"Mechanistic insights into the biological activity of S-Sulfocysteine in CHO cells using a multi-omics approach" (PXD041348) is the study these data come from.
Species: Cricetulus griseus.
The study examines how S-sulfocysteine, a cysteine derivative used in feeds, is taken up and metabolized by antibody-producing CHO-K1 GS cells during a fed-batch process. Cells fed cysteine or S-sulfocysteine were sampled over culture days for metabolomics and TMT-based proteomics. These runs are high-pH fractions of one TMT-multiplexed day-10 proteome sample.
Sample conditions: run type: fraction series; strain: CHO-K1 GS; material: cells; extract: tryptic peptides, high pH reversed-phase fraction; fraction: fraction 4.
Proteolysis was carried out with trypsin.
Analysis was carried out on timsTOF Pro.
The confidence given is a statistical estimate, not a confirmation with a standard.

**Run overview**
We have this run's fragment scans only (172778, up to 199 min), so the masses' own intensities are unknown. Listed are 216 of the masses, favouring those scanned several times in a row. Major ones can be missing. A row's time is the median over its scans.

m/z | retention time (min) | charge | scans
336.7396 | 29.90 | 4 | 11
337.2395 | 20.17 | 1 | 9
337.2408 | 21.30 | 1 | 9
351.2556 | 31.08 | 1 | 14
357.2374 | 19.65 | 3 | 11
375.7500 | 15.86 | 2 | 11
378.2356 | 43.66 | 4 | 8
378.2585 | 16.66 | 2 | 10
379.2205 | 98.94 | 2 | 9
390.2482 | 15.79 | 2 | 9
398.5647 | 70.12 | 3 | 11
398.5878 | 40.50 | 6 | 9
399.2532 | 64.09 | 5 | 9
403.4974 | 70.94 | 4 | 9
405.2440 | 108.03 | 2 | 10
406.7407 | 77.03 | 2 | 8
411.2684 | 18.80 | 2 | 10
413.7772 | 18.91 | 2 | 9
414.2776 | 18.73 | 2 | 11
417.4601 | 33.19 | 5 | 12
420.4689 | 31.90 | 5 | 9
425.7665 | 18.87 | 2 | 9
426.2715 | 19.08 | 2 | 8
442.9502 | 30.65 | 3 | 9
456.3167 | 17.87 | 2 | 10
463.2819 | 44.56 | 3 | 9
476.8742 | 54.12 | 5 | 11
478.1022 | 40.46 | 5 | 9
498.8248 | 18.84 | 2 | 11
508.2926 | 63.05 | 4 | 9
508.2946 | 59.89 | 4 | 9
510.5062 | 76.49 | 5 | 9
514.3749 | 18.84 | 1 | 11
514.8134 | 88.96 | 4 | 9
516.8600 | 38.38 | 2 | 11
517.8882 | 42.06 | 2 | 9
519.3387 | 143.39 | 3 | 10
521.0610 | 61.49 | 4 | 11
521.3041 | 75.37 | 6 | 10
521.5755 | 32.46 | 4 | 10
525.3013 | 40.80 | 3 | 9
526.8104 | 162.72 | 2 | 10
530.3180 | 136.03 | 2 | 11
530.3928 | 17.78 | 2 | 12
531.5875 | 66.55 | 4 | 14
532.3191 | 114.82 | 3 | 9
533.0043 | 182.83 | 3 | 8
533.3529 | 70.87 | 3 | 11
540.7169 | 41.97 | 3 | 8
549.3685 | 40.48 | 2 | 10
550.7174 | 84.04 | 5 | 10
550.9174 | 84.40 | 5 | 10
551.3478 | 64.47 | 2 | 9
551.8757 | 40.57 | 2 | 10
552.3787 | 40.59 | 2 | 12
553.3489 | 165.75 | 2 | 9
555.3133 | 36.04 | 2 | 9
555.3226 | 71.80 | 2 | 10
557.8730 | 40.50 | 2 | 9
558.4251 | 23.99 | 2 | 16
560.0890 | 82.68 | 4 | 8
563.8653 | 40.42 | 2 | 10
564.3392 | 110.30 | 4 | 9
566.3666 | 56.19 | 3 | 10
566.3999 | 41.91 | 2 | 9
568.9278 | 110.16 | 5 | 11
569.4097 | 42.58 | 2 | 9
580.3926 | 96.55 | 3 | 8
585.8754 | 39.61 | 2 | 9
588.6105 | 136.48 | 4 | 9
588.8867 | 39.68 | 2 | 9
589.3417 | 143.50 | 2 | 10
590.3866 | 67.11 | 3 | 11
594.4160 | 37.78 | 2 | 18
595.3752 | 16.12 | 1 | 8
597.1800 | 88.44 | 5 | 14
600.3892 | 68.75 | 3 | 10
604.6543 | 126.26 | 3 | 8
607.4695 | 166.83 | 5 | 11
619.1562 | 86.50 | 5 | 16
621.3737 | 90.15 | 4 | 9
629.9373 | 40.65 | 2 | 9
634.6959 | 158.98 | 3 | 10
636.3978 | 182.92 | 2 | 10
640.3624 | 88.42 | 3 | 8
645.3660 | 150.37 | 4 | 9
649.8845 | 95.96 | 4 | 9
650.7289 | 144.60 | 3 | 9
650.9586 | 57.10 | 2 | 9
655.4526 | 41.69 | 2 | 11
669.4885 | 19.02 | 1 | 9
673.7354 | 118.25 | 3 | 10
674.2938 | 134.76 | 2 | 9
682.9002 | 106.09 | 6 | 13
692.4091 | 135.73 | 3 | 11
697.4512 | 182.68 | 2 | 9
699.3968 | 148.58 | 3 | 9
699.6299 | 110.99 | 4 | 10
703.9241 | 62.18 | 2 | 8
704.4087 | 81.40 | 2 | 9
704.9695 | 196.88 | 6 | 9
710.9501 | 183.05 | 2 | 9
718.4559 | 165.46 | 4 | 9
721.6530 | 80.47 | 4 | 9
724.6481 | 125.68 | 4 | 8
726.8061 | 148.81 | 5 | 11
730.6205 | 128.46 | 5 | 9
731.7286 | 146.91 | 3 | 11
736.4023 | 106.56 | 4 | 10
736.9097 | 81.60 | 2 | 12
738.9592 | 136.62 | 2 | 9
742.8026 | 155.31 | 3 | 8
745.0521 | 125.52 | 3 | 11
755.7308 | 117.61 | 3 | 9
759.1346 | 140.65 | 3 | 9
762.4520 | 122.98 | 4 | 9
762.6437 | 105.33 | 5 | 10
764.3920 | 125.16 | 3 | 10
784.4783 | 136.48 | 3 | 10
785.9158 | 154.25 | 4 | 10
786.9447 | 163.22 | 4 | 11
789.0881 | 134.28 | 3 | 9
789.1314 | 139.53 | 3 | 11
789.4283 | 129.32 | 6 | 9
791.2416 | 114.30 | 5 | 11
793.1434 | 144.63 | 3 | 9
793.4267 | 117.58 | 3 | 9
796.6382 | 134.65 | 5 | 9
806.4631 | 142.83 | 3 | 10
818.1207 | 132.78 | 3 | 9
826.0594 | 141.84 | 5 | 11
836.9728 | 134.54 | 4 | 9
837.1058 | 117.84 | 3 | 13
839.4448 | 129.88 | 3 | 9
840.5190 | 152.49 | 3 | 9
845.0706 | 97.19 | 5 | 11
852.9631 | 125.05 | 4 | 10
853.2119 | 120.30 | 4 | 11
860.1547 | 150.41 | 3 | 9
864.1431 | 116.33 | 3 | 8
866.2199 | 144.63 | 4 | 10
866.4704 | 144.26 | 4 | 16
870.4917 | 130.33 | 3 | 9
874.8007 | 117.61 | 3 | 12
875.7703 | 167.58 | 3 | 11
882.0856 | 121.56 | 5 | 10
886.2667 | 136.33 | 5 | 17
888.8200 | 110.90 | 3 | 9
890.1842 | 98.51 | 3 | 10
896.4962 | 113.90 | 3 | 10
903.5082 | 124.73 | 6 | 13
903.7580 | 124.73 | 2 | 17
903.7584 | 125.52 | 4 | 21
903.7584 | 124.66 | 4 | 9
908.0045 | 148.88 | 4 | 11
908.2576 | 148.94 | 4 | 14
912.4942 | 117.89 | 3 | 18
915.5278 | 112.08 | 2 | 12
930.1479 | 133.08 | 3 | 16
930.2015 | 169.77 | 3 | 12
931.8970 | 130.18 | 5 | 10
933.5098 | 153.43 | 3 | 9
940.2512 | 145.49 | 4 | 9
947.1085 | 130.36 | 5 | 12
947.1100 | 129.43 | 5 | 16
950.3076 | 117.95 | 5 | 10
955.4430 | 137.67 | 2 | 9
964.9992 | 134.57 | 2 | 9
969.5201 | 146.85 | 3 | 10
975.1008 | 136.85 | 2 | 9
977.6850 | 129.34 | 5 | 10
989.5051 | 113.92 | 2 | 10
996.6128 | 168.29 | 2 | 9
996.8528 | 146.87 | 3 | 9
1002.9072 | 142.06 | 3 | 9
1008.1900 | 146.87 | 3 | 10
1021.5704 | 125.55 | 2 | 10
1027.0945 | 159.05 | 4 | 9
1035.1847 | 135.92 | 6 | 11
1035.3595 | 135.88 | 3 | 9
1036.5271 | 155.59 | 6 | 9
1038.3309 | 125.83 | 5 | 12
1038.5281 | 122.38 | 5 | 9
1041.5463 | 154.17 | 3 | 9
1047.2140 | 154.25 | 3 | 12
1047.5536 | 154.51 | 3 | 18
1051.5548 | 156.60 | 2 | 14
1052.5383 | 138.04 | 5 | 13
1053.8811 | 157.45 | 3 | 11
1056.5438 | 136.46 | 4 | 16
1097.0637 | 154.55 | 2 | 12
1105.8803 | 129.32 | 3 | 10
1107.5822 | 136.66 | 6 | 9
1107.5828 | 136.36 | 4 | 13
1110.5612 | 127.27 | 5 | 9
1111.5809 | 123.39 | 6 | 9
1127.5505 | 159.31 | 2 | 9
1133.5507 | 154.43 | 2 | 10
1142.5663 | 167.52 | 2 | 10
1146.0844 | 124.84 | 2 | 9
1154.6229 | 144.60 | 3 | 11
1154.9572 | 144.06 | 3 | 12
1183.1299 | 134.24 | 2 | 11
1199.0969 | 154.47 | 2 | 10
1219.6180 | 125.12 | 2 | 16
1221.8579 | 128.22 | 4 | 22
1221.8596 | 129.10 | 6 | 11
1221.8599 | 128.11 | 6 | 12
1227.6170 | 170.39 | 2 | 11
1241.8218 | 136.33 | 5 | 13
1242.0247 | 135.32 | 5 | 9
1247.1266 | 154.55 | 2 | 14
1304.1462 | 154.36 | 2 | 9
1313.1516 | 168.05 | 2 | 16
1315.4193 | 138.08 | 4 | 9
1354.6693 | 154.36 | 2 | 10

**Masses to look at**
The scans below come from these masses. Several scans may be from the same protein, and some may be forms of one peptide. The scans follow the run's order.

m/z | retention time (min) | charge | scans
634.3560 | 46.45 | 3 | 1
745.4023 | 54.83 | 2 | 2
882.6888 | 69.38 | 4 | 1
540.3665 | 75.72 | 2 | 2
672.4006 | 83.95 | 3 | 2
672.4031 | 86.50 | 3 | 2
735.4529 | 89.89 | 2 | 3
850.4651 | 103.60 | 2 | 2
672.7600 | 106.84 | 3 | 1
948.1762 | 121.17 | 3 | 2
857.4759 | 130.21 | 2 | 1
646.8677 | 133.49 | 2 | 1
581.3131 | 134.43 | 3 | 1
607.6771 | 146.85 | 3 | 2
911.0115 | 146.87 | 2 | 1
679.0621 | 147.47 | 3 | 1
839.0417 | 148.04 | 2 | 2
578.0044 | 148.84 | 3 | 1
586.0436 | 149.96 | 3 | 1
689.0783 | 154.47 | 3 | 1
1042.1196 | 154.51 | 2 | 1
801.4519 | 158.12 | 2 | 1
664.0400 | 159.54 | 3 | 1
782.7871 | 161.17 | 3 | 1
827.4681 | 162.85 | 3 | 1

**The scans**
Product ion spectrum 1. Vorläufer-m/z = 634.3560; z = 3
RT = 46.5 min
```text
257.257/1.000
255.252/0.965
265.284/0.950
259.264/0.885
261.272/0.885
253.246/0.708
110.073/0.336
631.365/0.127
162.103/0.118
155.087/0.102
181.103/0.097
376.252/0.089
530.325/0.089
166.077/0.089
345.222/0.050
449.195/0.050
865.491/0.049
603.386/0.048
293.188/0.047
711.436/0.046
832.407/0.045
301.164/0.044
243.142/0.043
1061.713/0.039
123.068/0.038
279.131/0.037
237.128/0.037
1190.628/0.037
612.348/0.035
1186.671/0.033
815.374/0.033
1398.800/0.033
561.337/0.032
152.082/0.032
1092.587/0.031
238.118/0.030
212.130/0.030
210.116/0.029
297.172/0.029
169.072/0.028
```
ID: (tmtpro)-APGTPHSHTK(tmtpro)PY
Assignment confidence: 80%
Lower-ranked matches: none of these, 20%
Labelled peaks:
110.073,immonium H
279.131,y2
376.252,b1
530.325,b3
631.365,b4
711.436,y3
865.491,b6
1190.628,b9

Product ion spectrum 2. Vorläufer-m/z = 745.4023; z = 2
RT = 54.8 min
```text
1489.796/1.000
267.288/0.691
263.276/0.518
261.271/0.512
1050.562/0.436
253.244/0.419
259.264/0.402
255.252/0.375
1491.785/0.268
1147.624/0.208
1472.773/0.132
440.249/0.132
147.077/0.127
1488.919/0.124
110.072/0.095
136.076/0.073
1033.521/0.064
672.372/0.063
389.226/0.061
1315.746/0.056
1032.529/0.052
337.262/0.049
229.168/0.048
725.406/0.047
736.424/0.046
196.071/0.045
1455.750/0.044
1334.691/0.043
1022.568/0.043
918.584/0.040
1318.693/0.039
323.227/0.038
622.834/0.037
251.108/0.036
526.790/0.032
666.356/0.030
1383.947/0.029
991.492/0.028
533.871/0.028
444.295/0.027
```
ID: (tmtpro)-RPQYSNPPVQ
Assignment confidence: 30%
Lower-ranked matches: none of these, 70%
Labelled peaks:
136.076,immonium Y
147.077,y1
440.249,y4
622.834,b8++
672.372,b9++
1022.568,a6
1033.521,b6-NH3
1050.562,b6
1147.624,b7
1489.796,prec

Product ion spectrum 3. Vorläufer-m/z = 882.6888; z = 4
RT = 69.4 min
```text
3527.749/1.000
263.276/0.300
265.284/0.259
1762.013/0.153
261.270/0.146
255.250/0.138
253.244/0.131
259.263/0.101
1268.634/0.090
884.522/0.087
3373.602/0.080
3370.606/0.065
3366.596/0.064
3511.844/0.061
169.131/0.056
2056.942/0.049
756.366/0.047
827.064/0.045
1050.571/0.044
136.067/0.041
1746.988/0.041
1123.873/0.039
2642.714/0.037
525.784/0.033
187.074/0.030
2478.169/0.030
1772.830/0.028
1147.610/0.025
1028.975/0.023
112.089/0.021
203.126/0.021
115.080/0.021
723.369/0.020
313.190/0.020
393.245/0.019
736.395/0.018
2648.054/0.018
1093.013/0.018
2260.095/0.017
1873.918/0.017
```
ID: (tmtpro)-RPQYSNPPVQGEVMEGADNQGAGEQGRPVR
Assignment confidence: 60%
Lower-ranked matches: none of these, 40%
Labelled peaks:
525.784,b6++
736.395,b10++
756.366,y15++
1028.975,y20++
1050.571,b6
1093.013,y21++
1147.610,b7
1268.634,y12
2056.942,y20
2260.095,b18
2478.169,y24

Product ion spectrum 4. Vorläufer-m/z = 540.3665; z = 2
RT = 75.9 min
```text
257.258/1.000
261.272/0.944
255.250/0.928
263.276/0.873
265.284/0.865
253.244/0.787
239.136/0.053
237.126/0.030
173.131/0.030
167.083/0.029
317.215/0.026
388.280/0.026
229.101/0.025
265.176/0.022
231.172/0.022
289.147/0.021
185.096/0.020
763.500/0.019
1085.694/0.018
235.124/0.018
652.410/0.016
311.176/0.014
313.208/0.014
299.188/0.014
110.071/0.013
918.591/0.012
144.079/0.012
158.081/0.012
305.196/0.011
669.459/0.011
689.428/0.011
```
ID: not identified

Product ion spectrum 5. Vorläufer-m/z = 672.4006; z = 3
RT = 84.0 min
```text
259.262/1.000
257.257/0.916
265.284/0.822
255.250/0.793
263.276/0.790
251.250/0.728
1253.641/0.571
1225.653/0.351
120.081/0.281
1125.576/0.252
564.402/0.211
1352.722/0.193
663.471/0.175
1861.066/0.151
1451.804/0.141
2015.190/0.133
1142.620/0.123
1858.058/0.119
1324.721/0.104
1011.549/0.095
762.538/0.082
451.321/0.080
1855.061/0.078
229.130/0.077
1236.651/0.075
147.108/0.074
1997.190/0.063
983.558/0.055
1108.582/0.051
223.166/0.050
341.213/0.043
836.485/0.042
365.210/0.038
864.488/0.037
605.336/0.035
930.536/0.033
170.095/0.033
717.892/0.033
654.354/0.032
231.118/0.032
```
ID: (tmtpro)-RTNSTFNQVVLK(tmtpro)
Assignment confidence: 99%
Labelled peaks:
120.081,immonium F
451.321,y1
564.402,y2
663.471,y3
717.892,b10-NH3++
762.538,y4
836.485,a5
864.488,b5
983.558,a6
1011.549,b6
1108.582,b7-NH3
1125.576,b7
1225.653,a8
1236.651,b8-NH3
1253.641,b8
1324.721,a9
1352.722,b9
1451.804,b10
2015.190,prec

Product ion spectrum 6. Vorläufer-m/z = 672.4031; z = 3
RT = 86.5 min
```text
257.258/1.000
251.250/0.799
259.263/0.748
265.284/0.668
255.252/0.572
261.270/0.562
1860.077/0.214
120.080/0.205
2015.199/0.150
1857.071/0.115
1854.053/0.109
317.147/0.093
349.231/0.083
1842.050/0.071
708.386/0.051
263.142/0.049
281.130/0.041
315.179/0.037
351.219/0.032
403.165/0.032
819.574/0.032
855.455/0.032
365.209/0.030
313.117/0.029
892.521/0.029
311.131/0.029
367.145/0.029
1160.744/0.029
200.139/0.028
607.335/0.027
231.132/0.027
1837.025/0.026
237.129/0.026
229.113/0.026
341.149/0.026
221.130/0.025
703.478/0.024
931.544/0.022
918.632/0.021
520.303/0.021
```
ID: (tmtpro)-TNSTFNQVVLK(tmtpro)R
Assignment confidence: 90%
Labelled peaks:
120.080,immonium F
520.303,b2
607.335,b3
703.478,y3-NH3
708.386,b4
819.574,y4
855.455,b5
918.632,y5
1160.744,y7
2015.199,prec

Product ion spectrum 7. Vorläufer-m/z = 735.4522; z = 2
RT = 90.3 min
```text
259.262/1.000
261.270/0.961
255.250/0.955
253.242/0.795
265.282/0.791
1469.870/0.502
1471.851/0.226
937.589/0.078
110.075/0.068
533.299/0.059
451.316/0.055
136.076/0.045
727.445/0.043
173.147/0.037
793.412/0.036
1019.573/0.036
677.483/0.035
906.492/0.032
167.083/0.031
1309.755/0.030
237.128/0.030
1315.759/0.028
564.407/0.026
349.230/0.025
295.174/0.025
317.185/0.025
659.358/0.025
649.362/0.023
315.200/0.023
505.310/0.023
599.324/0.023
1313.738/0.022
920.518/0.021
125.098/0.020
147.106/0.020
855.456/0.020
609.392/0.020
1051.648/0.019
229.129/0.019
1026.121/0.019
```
ID: (tmtpro)-NNPYLIK(tmtpro)
Assignment confidence: 90%
Labelled peaks:
136.076,immonium Y
451.316,y1
505.310,a2
533.299,b2
564.407,y2
677.483,y3
793.412,b4
906.492,b5
937.589,y5
1019.573,b6
1051.648,y6

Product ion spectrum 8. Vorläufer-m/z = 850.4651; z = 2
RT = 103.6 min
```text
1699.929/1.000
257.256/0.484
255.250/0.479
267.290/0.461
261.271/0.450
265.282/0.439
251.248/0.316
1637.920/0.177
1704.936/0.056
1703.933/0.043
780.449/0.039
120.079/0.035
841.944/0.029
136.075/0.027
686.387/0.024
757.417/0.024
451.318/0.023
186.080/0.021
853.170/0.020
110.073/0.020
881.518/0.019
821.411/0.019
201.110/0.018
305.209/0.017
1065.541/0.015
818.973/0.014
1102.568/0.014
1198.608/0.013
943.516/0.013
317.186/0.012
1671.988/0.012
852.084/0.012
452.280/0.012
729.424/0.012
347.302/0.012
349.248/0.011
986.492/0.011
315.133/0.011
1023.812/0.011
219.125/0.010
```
ID: (tmtpro)-FFSAYGSGQK(tmtpro)
Assignment confidence: 90%
Labelled peaks:
120.079,immonium F
136.075,immonium Y
451.318,y1
452.280,b1
686.387,b3
729.424,a4
757.417,b4
780.449,y5
841.944,prec-NH3++
943.516,y6
1699.929,prec

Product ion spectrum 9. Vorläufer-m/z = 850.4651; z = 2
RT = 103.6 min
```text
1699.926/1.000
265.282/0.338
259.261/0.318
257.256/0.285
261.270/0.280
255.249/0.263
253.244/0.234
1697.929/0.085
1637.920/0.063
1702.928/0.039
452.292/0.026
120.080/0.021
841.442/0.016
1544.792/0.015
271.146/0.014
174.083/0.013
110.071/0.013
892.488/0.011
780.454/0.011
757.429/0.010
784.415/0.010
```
ID: (tmtpro)-FFSAYGSGQK(tmtpro)
Assignment confidence: 60%
Lower-ranked matches: none of these, 40%
Labelled peaks:
120.080,immonium F
757.429,b4
780.454,y5
1699.926,prec

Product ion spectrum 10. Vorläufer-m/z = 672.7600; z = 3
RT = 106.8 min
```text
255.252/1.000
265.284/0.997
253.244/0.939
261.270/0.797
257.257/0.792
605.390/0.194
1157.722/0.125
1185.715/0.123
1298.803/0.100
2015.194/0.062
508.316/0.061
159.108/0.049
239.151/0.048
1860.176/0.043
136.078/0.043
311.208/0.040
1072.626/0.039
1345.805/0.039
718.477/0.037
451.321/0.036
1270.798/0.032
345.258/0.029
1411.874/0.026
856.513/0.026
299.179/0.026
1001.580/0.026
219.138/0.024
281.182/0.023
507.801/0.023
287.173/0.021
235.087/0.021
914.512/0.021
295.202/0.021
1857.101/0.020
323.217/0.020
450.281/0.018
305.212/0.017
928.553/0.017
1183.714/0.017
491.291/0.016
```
ID: (tmtpro)-K(tmtpro)YDGIILPGK(tmtpro)
Assignment confidence: 90%
Labelled peaks:
136.078,immonium Y
305.212,intact tag
451.321,y1
508.316,b3++
605.390,y3
718.477,y4
1072.626,b4
1157.722,a5
1185.715,b5
1270.798,a6
1298.803,b6
1411.874,b7

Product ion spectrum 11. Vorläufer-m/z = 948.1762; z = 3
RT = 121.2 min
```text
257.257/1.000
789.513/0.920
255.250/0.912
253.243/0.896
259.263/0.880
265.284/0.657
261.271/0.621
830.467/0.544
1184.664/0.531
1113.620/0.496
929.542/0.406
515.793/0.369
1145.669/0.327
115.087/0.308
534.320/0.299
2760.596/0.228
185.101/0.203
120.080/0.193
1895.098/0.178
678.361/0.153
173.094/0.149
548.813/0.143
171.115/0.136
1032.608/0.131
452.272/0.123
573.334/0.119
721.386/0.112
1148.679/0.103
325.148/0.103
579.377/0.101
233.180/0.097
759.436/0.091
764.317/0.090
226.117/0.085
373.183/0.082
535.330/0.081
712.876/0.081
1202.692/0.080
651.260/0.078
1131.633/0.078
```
ID: (tmtpro)-TQPQAVTTASTC(cam)FPQMPLQK(tmtpro)
Assignment confidence: 90%
Labelled peaks:
120.080,immonium F
452.272,y5-NH3++
534.320,b2
573.334,y7++
579.377,y2
759.436,b4
789.513,y4
830.467,b5
929.542,b6
1113.620,b8-H2O
1131.633,b8
1145.669,y7
1184.664,b9-H2O

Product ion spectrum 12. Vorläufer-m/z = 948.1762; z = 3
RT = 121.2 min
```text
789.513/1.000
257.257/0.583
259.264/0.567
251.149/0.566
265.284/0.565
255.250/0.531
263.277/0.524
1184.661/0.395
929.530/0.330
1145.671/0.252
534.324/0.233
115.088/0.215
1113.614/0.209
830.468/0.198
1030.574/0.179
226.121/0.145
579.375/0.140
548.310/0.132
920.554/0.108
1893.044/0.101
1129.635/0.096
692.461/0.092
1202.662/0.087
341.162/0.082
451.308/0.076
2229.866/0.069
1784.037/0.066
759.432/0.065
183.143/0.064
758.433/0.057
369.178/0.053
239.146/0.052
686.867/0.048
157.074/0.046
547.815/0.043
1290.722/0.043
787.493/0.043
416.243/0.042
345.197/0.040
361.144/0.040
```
Same precursor as scan 11 and at about the same time. Shared peaks include scan 11's b2, b4, b5, b6, y2, y4 and y7.
ID: (tmtpro)-TQPQAVTTASTC(cam)FPQMPLQK(tmtpro)
Assignment confidence: 99%
Labelled peaks:
534.324,b2
579.375,y2
692.461,y3
759.432,b4
789.513,y4
830.468,b5
920.554,y5
929.530,b6
1030.574,b7
1113.614,b8-H2O
1145.671,y7
1184.661,b9-H2O
1202.662,b9

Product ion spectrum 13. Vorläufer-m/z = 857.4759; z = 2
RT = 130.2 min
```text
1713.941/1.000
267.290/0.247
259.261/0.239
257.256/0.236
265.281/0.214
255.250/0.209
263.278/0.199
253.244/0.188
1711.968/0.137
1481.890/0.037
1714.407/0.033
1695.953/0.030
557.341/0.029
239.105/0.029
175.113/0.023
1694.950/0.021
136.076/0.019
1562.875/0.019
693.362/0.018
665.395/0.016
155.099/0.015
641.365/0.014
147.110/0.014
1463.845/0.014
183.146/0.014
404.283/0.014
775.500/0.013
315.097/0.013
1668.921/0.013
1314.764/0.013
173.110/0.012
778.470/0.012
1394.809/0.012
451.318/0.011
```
ID: (tmtpro)-VFNIYTDATPLR
Assignment confidence: 90%
Labelled peaks:
136.076,immonium Y
404.283,b1
557.341,y5
665.395,b3
778.470,b4
1713.941,prec

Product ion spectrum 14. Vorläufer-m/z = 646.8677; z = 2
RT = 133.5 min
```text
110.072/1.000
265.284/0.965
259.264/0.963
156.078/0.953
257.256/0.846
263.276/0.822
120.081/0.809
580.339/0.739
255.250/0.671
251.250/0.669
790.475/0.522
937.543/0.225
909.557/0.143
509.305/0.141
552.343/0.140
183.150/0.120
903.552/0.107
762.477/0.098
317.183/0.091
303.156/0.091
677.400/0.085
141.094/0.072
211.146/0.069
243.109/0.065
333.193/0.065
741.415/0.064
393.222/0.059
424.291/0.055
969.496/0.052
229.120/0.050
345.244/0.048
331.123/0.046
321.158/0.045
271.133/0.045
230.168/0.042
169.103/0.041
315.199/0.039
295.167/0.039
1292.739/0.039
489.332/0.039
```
ID: (tmtpro)-FGAPLFLSH
Assignment confidence: 99%
Labelled peaks:
110.072,immonium H
120.081,immonium F
156.078,y1
183.150,internal PL-CO
211.146,internal PL
243.109,y2
424.291,a1
509.305,b2
552.343,a3
580.339,b3
677.400,b4
790.475,b5
909.557,a6
937.543,b6
1292.739,prec

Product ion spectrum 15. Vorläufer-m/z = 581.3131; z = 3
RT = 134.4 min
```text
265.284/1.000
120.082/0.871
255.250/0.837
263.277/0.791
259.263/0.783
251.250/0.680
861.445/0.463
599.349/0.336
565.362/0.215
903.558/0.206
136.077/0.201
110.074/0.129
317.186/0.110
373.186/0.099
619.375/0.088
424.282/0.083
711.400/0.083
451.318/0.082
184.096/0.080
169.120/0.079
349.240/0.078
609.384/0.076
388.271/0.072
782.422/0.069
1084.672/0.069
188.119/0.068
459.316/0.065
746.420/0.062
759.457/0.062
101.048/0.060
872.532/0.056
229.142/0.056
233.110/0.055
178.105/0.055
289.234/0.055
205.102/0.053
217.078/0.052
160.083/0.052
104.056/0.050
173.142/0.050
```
ID: (tmtpro)-FFFDVGC(cam)NK(tmtpro)
Assignment confidence: 99%
Labelled peaks:
120.082,immonium F
424.282,a1
451.318,y1
565.362,y2
599.349,b2
746.420,b3
782.422,y4
861.445,b4

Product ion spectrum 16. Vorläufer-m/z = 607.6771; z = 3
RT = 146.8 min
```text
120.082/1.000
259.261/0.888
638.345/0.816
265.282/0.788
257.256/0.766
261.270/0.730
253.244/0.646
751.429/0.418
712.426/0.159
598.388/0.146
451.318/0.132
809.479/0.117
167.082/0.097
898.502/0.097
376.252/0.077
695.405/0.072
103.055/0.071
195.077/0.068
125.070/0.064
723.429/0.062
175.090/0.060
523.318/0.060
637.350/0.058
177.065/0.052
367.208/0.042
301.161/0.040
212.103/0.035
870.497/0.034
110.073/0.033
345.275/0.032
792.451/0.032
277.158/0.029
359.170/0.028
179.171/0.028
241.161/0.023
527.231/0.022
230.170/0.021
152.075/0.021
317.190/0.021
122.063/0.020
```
ID: (tmtpro)-AFDLFNPNFK(tmtpro)
Assignment confidence: 99%
Labelled peaks:
120.082,immonium F
359.170,internal FNP
376.252,b1
451.318,y1
523.318,b2
598.388,y2
638.345,b3
695.405,y3-NH3
712.426,y3
723.429,a4
751.429,b4
792.451,y4-NH3
809.479,y4
870.497,a5
898.502,b5

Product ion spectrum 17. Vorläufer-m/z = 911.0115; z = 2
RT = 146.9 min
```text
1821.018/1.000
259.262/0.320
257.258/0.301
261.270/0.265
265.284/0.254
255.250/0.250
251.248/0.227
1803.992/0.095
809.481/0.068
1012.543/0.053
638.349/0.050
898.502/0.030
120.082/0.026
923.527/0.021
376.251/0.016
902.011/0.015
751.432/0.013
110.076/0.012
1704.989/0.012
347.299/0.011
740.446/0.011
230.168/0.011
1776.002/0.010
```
Same neutral mass as scan 16, at another charge and at about the same time. Recurring here: scan 16's b1, b3, b4, b5 and y4.
ID: (tmtpro)-AFDLFNPNFK(tmtpro)
Assignment confidence: 90%
Labelled peaks:
120.082,immonium F
376.251,b1
638.349,b3
751.432,b4
809.481,y4
898.502,b5
902.011,prec-H2O++
923.527,y5
1012.543,b6
1821.018,prec

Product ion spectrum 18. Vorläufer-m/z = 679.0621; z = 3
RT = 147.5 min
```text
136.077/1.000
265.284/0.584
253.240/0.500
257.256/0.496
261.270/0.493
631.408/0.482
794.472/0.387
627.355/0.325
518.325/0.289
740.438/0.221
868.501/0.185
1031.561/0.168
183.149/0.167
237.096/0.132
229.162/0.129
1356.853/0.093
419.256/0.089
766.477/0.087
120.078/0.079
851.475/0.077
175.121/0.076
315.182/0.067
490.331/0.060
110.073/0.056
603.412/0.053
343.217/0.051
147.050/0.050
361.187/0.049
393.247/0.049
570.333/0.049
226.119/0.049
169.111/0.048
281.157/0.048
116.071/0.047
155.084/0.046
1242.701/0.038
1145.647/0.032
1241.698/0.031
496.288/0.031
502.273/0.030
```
ID: (tmtpro)-NVLYPLYQLGGPQLR
Assignment confidence: 99%
Labelled peaks:
136.077,immonium Y
175.121,y1
226.119,internal PQ
419.256,b1
490.331,a2
496.288,y4-NH3
518.325,b2
570.333,y5
603.412,a3
627.355,y6
631.408,b3
740.438,y7
766.477,a4
794.472,b4
851.475,y8-NH3
868.501,y8
1031.561,y9
1241.698,y11
1242.701,y11 iso1

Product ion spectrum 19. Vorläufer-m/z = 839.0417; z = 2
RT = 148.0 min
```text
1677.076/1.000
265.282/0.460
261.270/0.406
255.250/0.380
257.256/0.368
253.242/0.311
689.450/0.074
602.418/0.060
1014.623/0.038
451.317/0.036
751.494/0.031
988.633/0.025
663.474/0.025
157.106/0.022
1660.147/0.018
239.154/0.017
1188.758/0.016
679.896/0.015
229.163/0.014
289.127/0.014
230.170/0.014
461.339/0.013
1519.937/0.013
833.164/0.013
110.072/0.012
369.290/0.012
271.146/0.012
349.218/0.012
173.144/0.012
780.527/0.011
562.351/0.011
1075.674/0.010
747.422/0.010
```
ID: (tmtpro)-ALISPLDVIK(tmtpro)
Assignment confidence: 90%
Labelled peaks:
451.317,y1
461.339,a2
602.418,b3
663.474,y3
689.450,b4
988.633,y6
1014.623,b7
1075.674,y7
1188.758,y8
1677.076,prec

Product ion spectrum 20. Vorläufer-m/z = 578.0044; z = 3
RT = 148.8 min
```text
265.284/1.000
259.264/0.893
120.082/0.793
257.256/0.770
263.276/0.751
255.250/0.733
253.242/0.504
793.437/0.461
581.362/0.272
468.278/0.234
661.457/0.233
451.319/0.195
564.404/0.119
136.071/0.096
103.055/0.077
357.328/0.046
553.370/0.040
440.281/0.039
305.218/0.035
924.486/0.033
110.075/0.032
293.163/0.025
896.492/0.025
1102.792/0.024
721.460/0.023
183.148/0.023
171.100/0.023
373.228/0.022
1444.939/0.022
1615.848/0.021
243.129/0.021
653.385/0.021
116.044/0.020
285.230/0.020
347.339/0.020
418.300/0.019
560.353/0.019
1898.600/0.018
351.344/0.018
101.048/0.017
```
ID: (tmtpro)-YLPDMFPIK(tmtpro)
Assignment confidence: 99%
Labelled peaks:
120.082,immonium F
440.281,a1
451.319,y1
468.278,b1
553.370,a2
564.404,y2
581.362,b2
661.457,y3
793.437,b4
896.492,a5
924.486,b5

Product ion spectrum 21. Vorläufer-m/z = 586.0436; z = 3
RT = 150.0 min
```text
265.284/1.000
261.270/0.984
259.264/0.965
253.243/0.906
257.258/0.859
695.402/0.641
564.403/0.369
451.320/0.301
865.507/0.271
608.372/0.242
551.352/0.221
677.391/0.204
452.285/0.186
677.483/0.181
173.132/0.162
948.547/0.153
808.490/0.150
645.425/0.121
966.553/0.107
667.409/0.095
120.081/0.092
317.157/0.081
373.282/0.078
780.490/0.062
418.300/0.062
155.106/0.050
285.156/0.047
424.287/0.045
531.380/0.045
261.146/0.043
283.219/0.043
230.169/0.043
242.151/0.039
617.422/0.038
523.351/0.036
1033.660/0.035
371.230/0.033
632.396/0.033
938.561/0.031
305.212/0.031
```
ID: (tmtpro)-FVGSLGTIIIK(tmtpro)
Assignment confidence: 99%
Labelled peaks:
120.081,immonium F
305.212,intact tag
424.287,a1
451.320,y1
452.285,b1
523.351,a2
551.352,b2
564.403,y2
608.372,b3
667.409,a4
677.391,b4-H2O
677.483,y3
695.402,b4
780.490,a5
808.490,b5
865.507,b6
938.561,a7
948.547,b7-H2O
966.553,b7

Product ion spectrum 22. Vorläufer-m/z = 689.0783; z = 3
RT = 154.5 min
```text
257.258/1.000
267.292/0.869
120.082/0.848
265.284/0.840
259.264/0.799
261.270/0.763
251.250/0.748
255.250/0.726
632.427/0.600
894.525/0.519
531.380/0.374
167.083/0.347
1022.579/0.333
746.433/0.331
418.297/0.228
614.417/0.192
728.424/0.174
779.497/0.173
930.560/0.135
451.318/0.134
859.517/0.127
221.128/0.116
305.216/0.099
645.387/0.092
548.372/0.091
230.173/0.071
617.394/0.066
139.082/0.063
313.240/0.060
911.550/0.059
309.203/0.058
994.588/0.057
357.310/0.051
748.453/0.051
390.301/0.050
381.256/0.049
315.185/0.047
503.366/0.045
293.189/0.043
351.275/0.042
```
ID: (tmtpro)-ILTFDQLALES(-h2o)PK(tmtpro)
Assignment confidence: 80%
Lower-ranked matches: (tmtpro)-ILTFDQLALE(-h2o)SPK(tmtpro), 5%
The doubt is over which residue is modified.
Labelled peaks (first sequence):
120.082,immonium F
305.216,intact tag
309.203,y3++
390.301,a1
418.297,b1
451.318,y1
531.380,b2
548.372,y2
614.417,b3-H2O
617.394,y3
632.427,b3
728.424,y4-H2O
746.433,y4
779.497,b4
859.517,y5
894.525,b5
930.560,y6
994.588,a6
1022.579,b6

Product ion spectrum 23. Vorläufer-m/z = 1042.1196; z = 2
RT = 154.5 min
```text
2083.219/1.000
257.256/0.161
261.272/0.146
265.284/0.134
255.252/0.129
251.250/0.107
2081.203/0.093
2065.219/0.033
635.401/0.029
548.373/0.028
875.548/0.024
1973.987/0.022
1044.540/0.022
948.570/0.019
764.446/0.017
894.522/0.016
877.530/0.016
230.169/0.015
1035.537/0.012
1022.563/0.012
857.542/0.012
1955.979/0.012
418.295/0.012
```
ID: (tmtpro)-ILTFDQLALESPK(tmtpro)
Assignment confidence: 90%
Labelled peaks:
418.295,b1
548.373,y2
635.401,y3
764.446,y4
877.530,y5
894.522,b5
948.570,y6
2083.219,prec

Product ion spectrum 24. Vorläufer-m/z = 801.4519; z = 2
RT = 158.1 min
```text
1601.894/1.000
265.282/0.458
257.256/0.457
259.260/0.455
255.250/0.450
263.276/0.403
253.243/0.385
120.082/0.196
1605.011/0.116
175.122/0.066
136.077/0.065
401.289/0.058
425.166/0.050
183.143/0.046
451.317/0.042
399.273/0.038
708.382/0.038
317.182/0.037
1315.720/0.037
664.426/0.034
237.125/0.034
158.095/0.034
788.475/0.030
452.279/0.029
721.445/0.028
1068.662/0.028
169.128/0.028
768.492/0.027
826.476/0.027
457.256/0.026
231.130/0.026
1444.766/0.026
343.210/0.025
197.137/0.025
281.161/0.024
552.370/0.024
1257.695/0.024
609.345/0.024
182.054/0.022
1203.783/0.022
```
ID: (tmtpro)-FNIFYPDLIR
Assignment confidence: 35%
Lower-ranked matches: none of these, 65%
Labelled peaks:
120.082,immonium F
136.077,immonium Y
158.095,y1-NH3
175.122,y1
401.289,y3
452.279,b1
826.476,b4
1601.894,prec

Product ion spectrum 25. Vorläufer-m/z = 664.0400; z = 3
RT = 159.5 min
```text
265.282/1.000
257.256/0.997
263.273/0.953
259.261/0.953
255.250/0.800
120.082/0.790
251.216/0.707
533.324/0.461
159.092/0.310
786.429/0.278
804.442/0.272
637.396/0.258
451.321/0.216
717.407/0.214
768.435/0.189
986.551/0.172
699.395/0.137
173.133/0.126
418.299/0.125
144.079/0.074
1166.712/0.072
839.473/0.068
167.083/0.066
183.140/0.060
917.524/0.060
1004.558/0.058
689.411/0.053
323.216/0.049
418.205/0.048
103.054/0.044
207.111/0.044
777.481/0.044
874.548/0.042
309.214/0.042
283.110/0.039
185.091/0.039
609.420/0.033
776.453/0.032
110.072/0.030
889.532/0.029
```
ID: (tmtpro)-IDPSSLSFAMWK(tmtpro)
Assignment confidence: 99%
Labelled peaks:
120.082,immonium F
159.092,immonium W
418.299,b1
451.321,y1
533.324,b2
637.396,y2
689.411,a4
699.395,b4-H2O
717.407,b4
768.435,y3
786.429,b5-H2O
804.442,b5
839.473,y4
889.532,a6
917.524,b6
986.551,y5
1004.558,b7

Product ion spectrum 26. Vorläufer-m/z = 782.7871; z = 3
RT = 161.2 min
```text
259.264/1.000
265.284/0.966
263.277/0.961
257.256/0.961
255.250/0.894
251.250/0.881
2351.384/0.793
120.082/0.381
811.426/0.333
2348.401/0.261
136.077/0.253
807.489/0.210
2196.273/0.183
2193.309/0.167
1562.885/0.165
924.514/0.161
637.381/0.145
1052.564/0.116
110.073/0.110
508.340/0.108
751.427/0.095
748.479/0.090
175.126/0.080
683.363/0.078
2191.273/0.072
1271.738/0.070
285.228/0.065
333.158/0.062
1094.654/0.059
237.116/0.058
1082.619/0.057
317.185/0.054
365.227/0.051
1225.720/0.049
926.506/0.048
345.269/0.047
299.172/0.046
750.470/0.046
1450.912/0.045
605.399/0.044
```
ID: (tmtpro)-TYNQLQVIFQGIEGK(tmtpro)
Assignment confidence: 99%
Labelled peaks:
120.082,immonium F
136.077,immonium Y
508.340,y2
637.381,y3
683.363,b3
750.470,y4
807.489,y5
811.426,b4
924.514,b5
1052.564,b6
1082.619,y7

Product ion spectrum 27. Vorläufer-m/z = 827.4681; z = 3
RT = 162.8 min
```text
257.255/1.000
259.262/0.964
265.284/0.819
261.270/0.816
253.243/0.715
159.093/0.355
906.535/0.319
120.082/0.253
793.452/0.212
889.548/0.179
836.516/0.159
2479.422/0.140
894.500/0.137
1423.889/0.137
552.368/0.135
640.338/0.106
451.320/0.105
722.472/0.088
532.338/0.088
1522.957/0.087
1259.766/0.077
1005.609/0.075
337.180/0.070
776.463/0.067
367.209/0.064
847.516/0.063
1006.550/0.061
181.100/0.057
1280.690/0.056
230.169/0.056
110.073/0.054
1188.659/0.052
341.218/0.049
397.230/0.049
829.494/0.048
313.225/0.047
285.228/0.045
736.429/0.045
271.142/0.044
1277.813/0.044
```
ID: (tmtpro)-VQPFLPTWLAEPSC(cam)VK(tmtpro)
Assignment confidence: 90%
Labelled peaks:
120.082,immonium F
159.093,immonium W
451.320,y1
532.338,b2
776.463,b4
889.548,b5
894.500,y5

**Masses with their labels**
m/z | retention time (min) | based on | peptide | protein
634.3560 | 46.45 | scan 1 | (tmtpro)-APGTPHSHTK(tmtpro)PY (uncertain) | Rpl18, if the peptide is right
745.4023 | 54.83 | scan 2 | (tmtpro)-RPQYSNPPVQ (only a guess) | Ybx1, if the peptide is right
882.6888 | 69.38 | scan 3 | (tmtpro)-RPQYSNPPVQGEVMEGADNQGAGEQGRPVR (uncertain) | Ybx1, if the peptide is right
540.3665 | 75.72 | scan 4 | unknown | -
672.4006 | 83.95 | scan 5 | (tmtpro)-RTNSTFNQVVLK(tmtpro) | Rpl18
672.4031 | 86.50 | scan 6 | (tmtpro)-TNSTFNQVVLK(tmtpro)R | Rpl18
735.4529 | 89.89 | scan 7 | (tmtpro)-NNPYLIK(tmtpro) | Protein VAC14 homolog (G3HAF8)
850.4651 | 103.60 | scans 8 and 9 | (tmtpro)-FFSAYGSGQK(tmtpro) | Mrps23
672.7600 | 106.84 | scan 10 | (tmtpro)-K(tmtpro)YDGIILPGK(tmtpro) | Large ribosomal subunit protein uL5 (A0A9J7F991)
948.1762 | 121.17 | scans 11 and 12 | (tmtpro)-TQPQAVTTASTC(cam)FPQMPLQK(tmtpro) | Ddx51
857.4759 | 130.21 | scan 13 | (tmtpro)-VFNIYTDATPLR | Ddx51
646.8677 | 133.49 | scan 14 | (tmtpro)-FGAPLFLSH | SCARB1
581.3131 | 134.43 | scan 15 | (tmtpro)-FFFDVGC(cam)NK(tmtpro) | Purine rich element binding protein B (A0A8C2L9N9)
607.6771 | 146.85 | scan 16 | (tmtpro)-AFDLFNPNFK(tmtpro) | Mrps23
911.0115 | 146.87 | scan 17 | (tmtpro)-AFDLFNPNFK(tmtpro) | Mrps23
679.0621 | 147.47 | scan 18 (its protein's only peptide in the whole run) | (tmtpro)-NVLYPLYQLGGPQLR | Mrpl23 (rests on one peptide)
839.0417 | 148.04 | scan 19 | (tmtpro)-ALISPLDVIK(tmtpro) | Slc25a19
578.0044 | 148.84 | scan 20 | (tmtpro)-YLPDMFPIK(tmtpro) | SCARB1
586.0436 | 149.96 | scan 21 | (tmtpro)-FVGSLGTIIIK(tmtpro) | Myotubularin-related protein 9 (G3H0L3)
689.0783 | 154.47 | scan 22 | (tmtpro)-ILTFDQLALES(-h2o)PK(tmtpro) (site uncertain) | Rpl18
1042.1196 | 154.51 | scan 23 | (tmtpro)-ILTFDQLALESPK(tmtpro) | Rpl18
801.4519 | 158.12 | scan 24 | (tmtpro)-FNIFYPDLIR (only a guess) | Splicing factor Cactin (A0A8C2MZZ2), if the peptide is right
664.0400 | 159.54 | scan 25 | (tmtpro)-IDPSSLSFAMWK(tmtpro) | SCARB1
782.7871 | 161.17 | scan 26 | (tmtpro)-TYNQLQVIFQGIEGK(tmtpro) | Splicing factor Cactin (A0A8C2MZZ2)
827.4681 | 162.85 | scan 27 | (tmtpro)-VQPFLPTWLAEPSC(cam)VK(tmtpro) | Ddx51

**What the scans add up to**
- Scans 5, 6, 22 and 23: 3 peptides of 60S ribosomal protein L18 isoform X2 (Rpl18, A0A9J7JUB5). These scans cover residues 38-50 and 120-132 of its 188 residues. Scan 1 may belong here too.
- Scans 8, 16 and 17: 2 peptides of Small ribosomal subunit protein mS23 (Mrps23, G3H1E0). These scans cover residues 74-93 of its 182 residues. Scan 9 may belong here too.
- Scans 11, 12, 13 and 27: 3 peptides of ATP-dependent RNA helicase (Ddx51, A0A3L7HMZ7). These scans cover residues 144-159, 270-281 and 378-397 of its 637 residues.
- Scans 14, 20 and 25: 3 peptides of Scavenger receptor class B member 1 (SCARB1, Q60417). These scans cover residues 46-57, 194-202 and 336-344 of its 509 residues.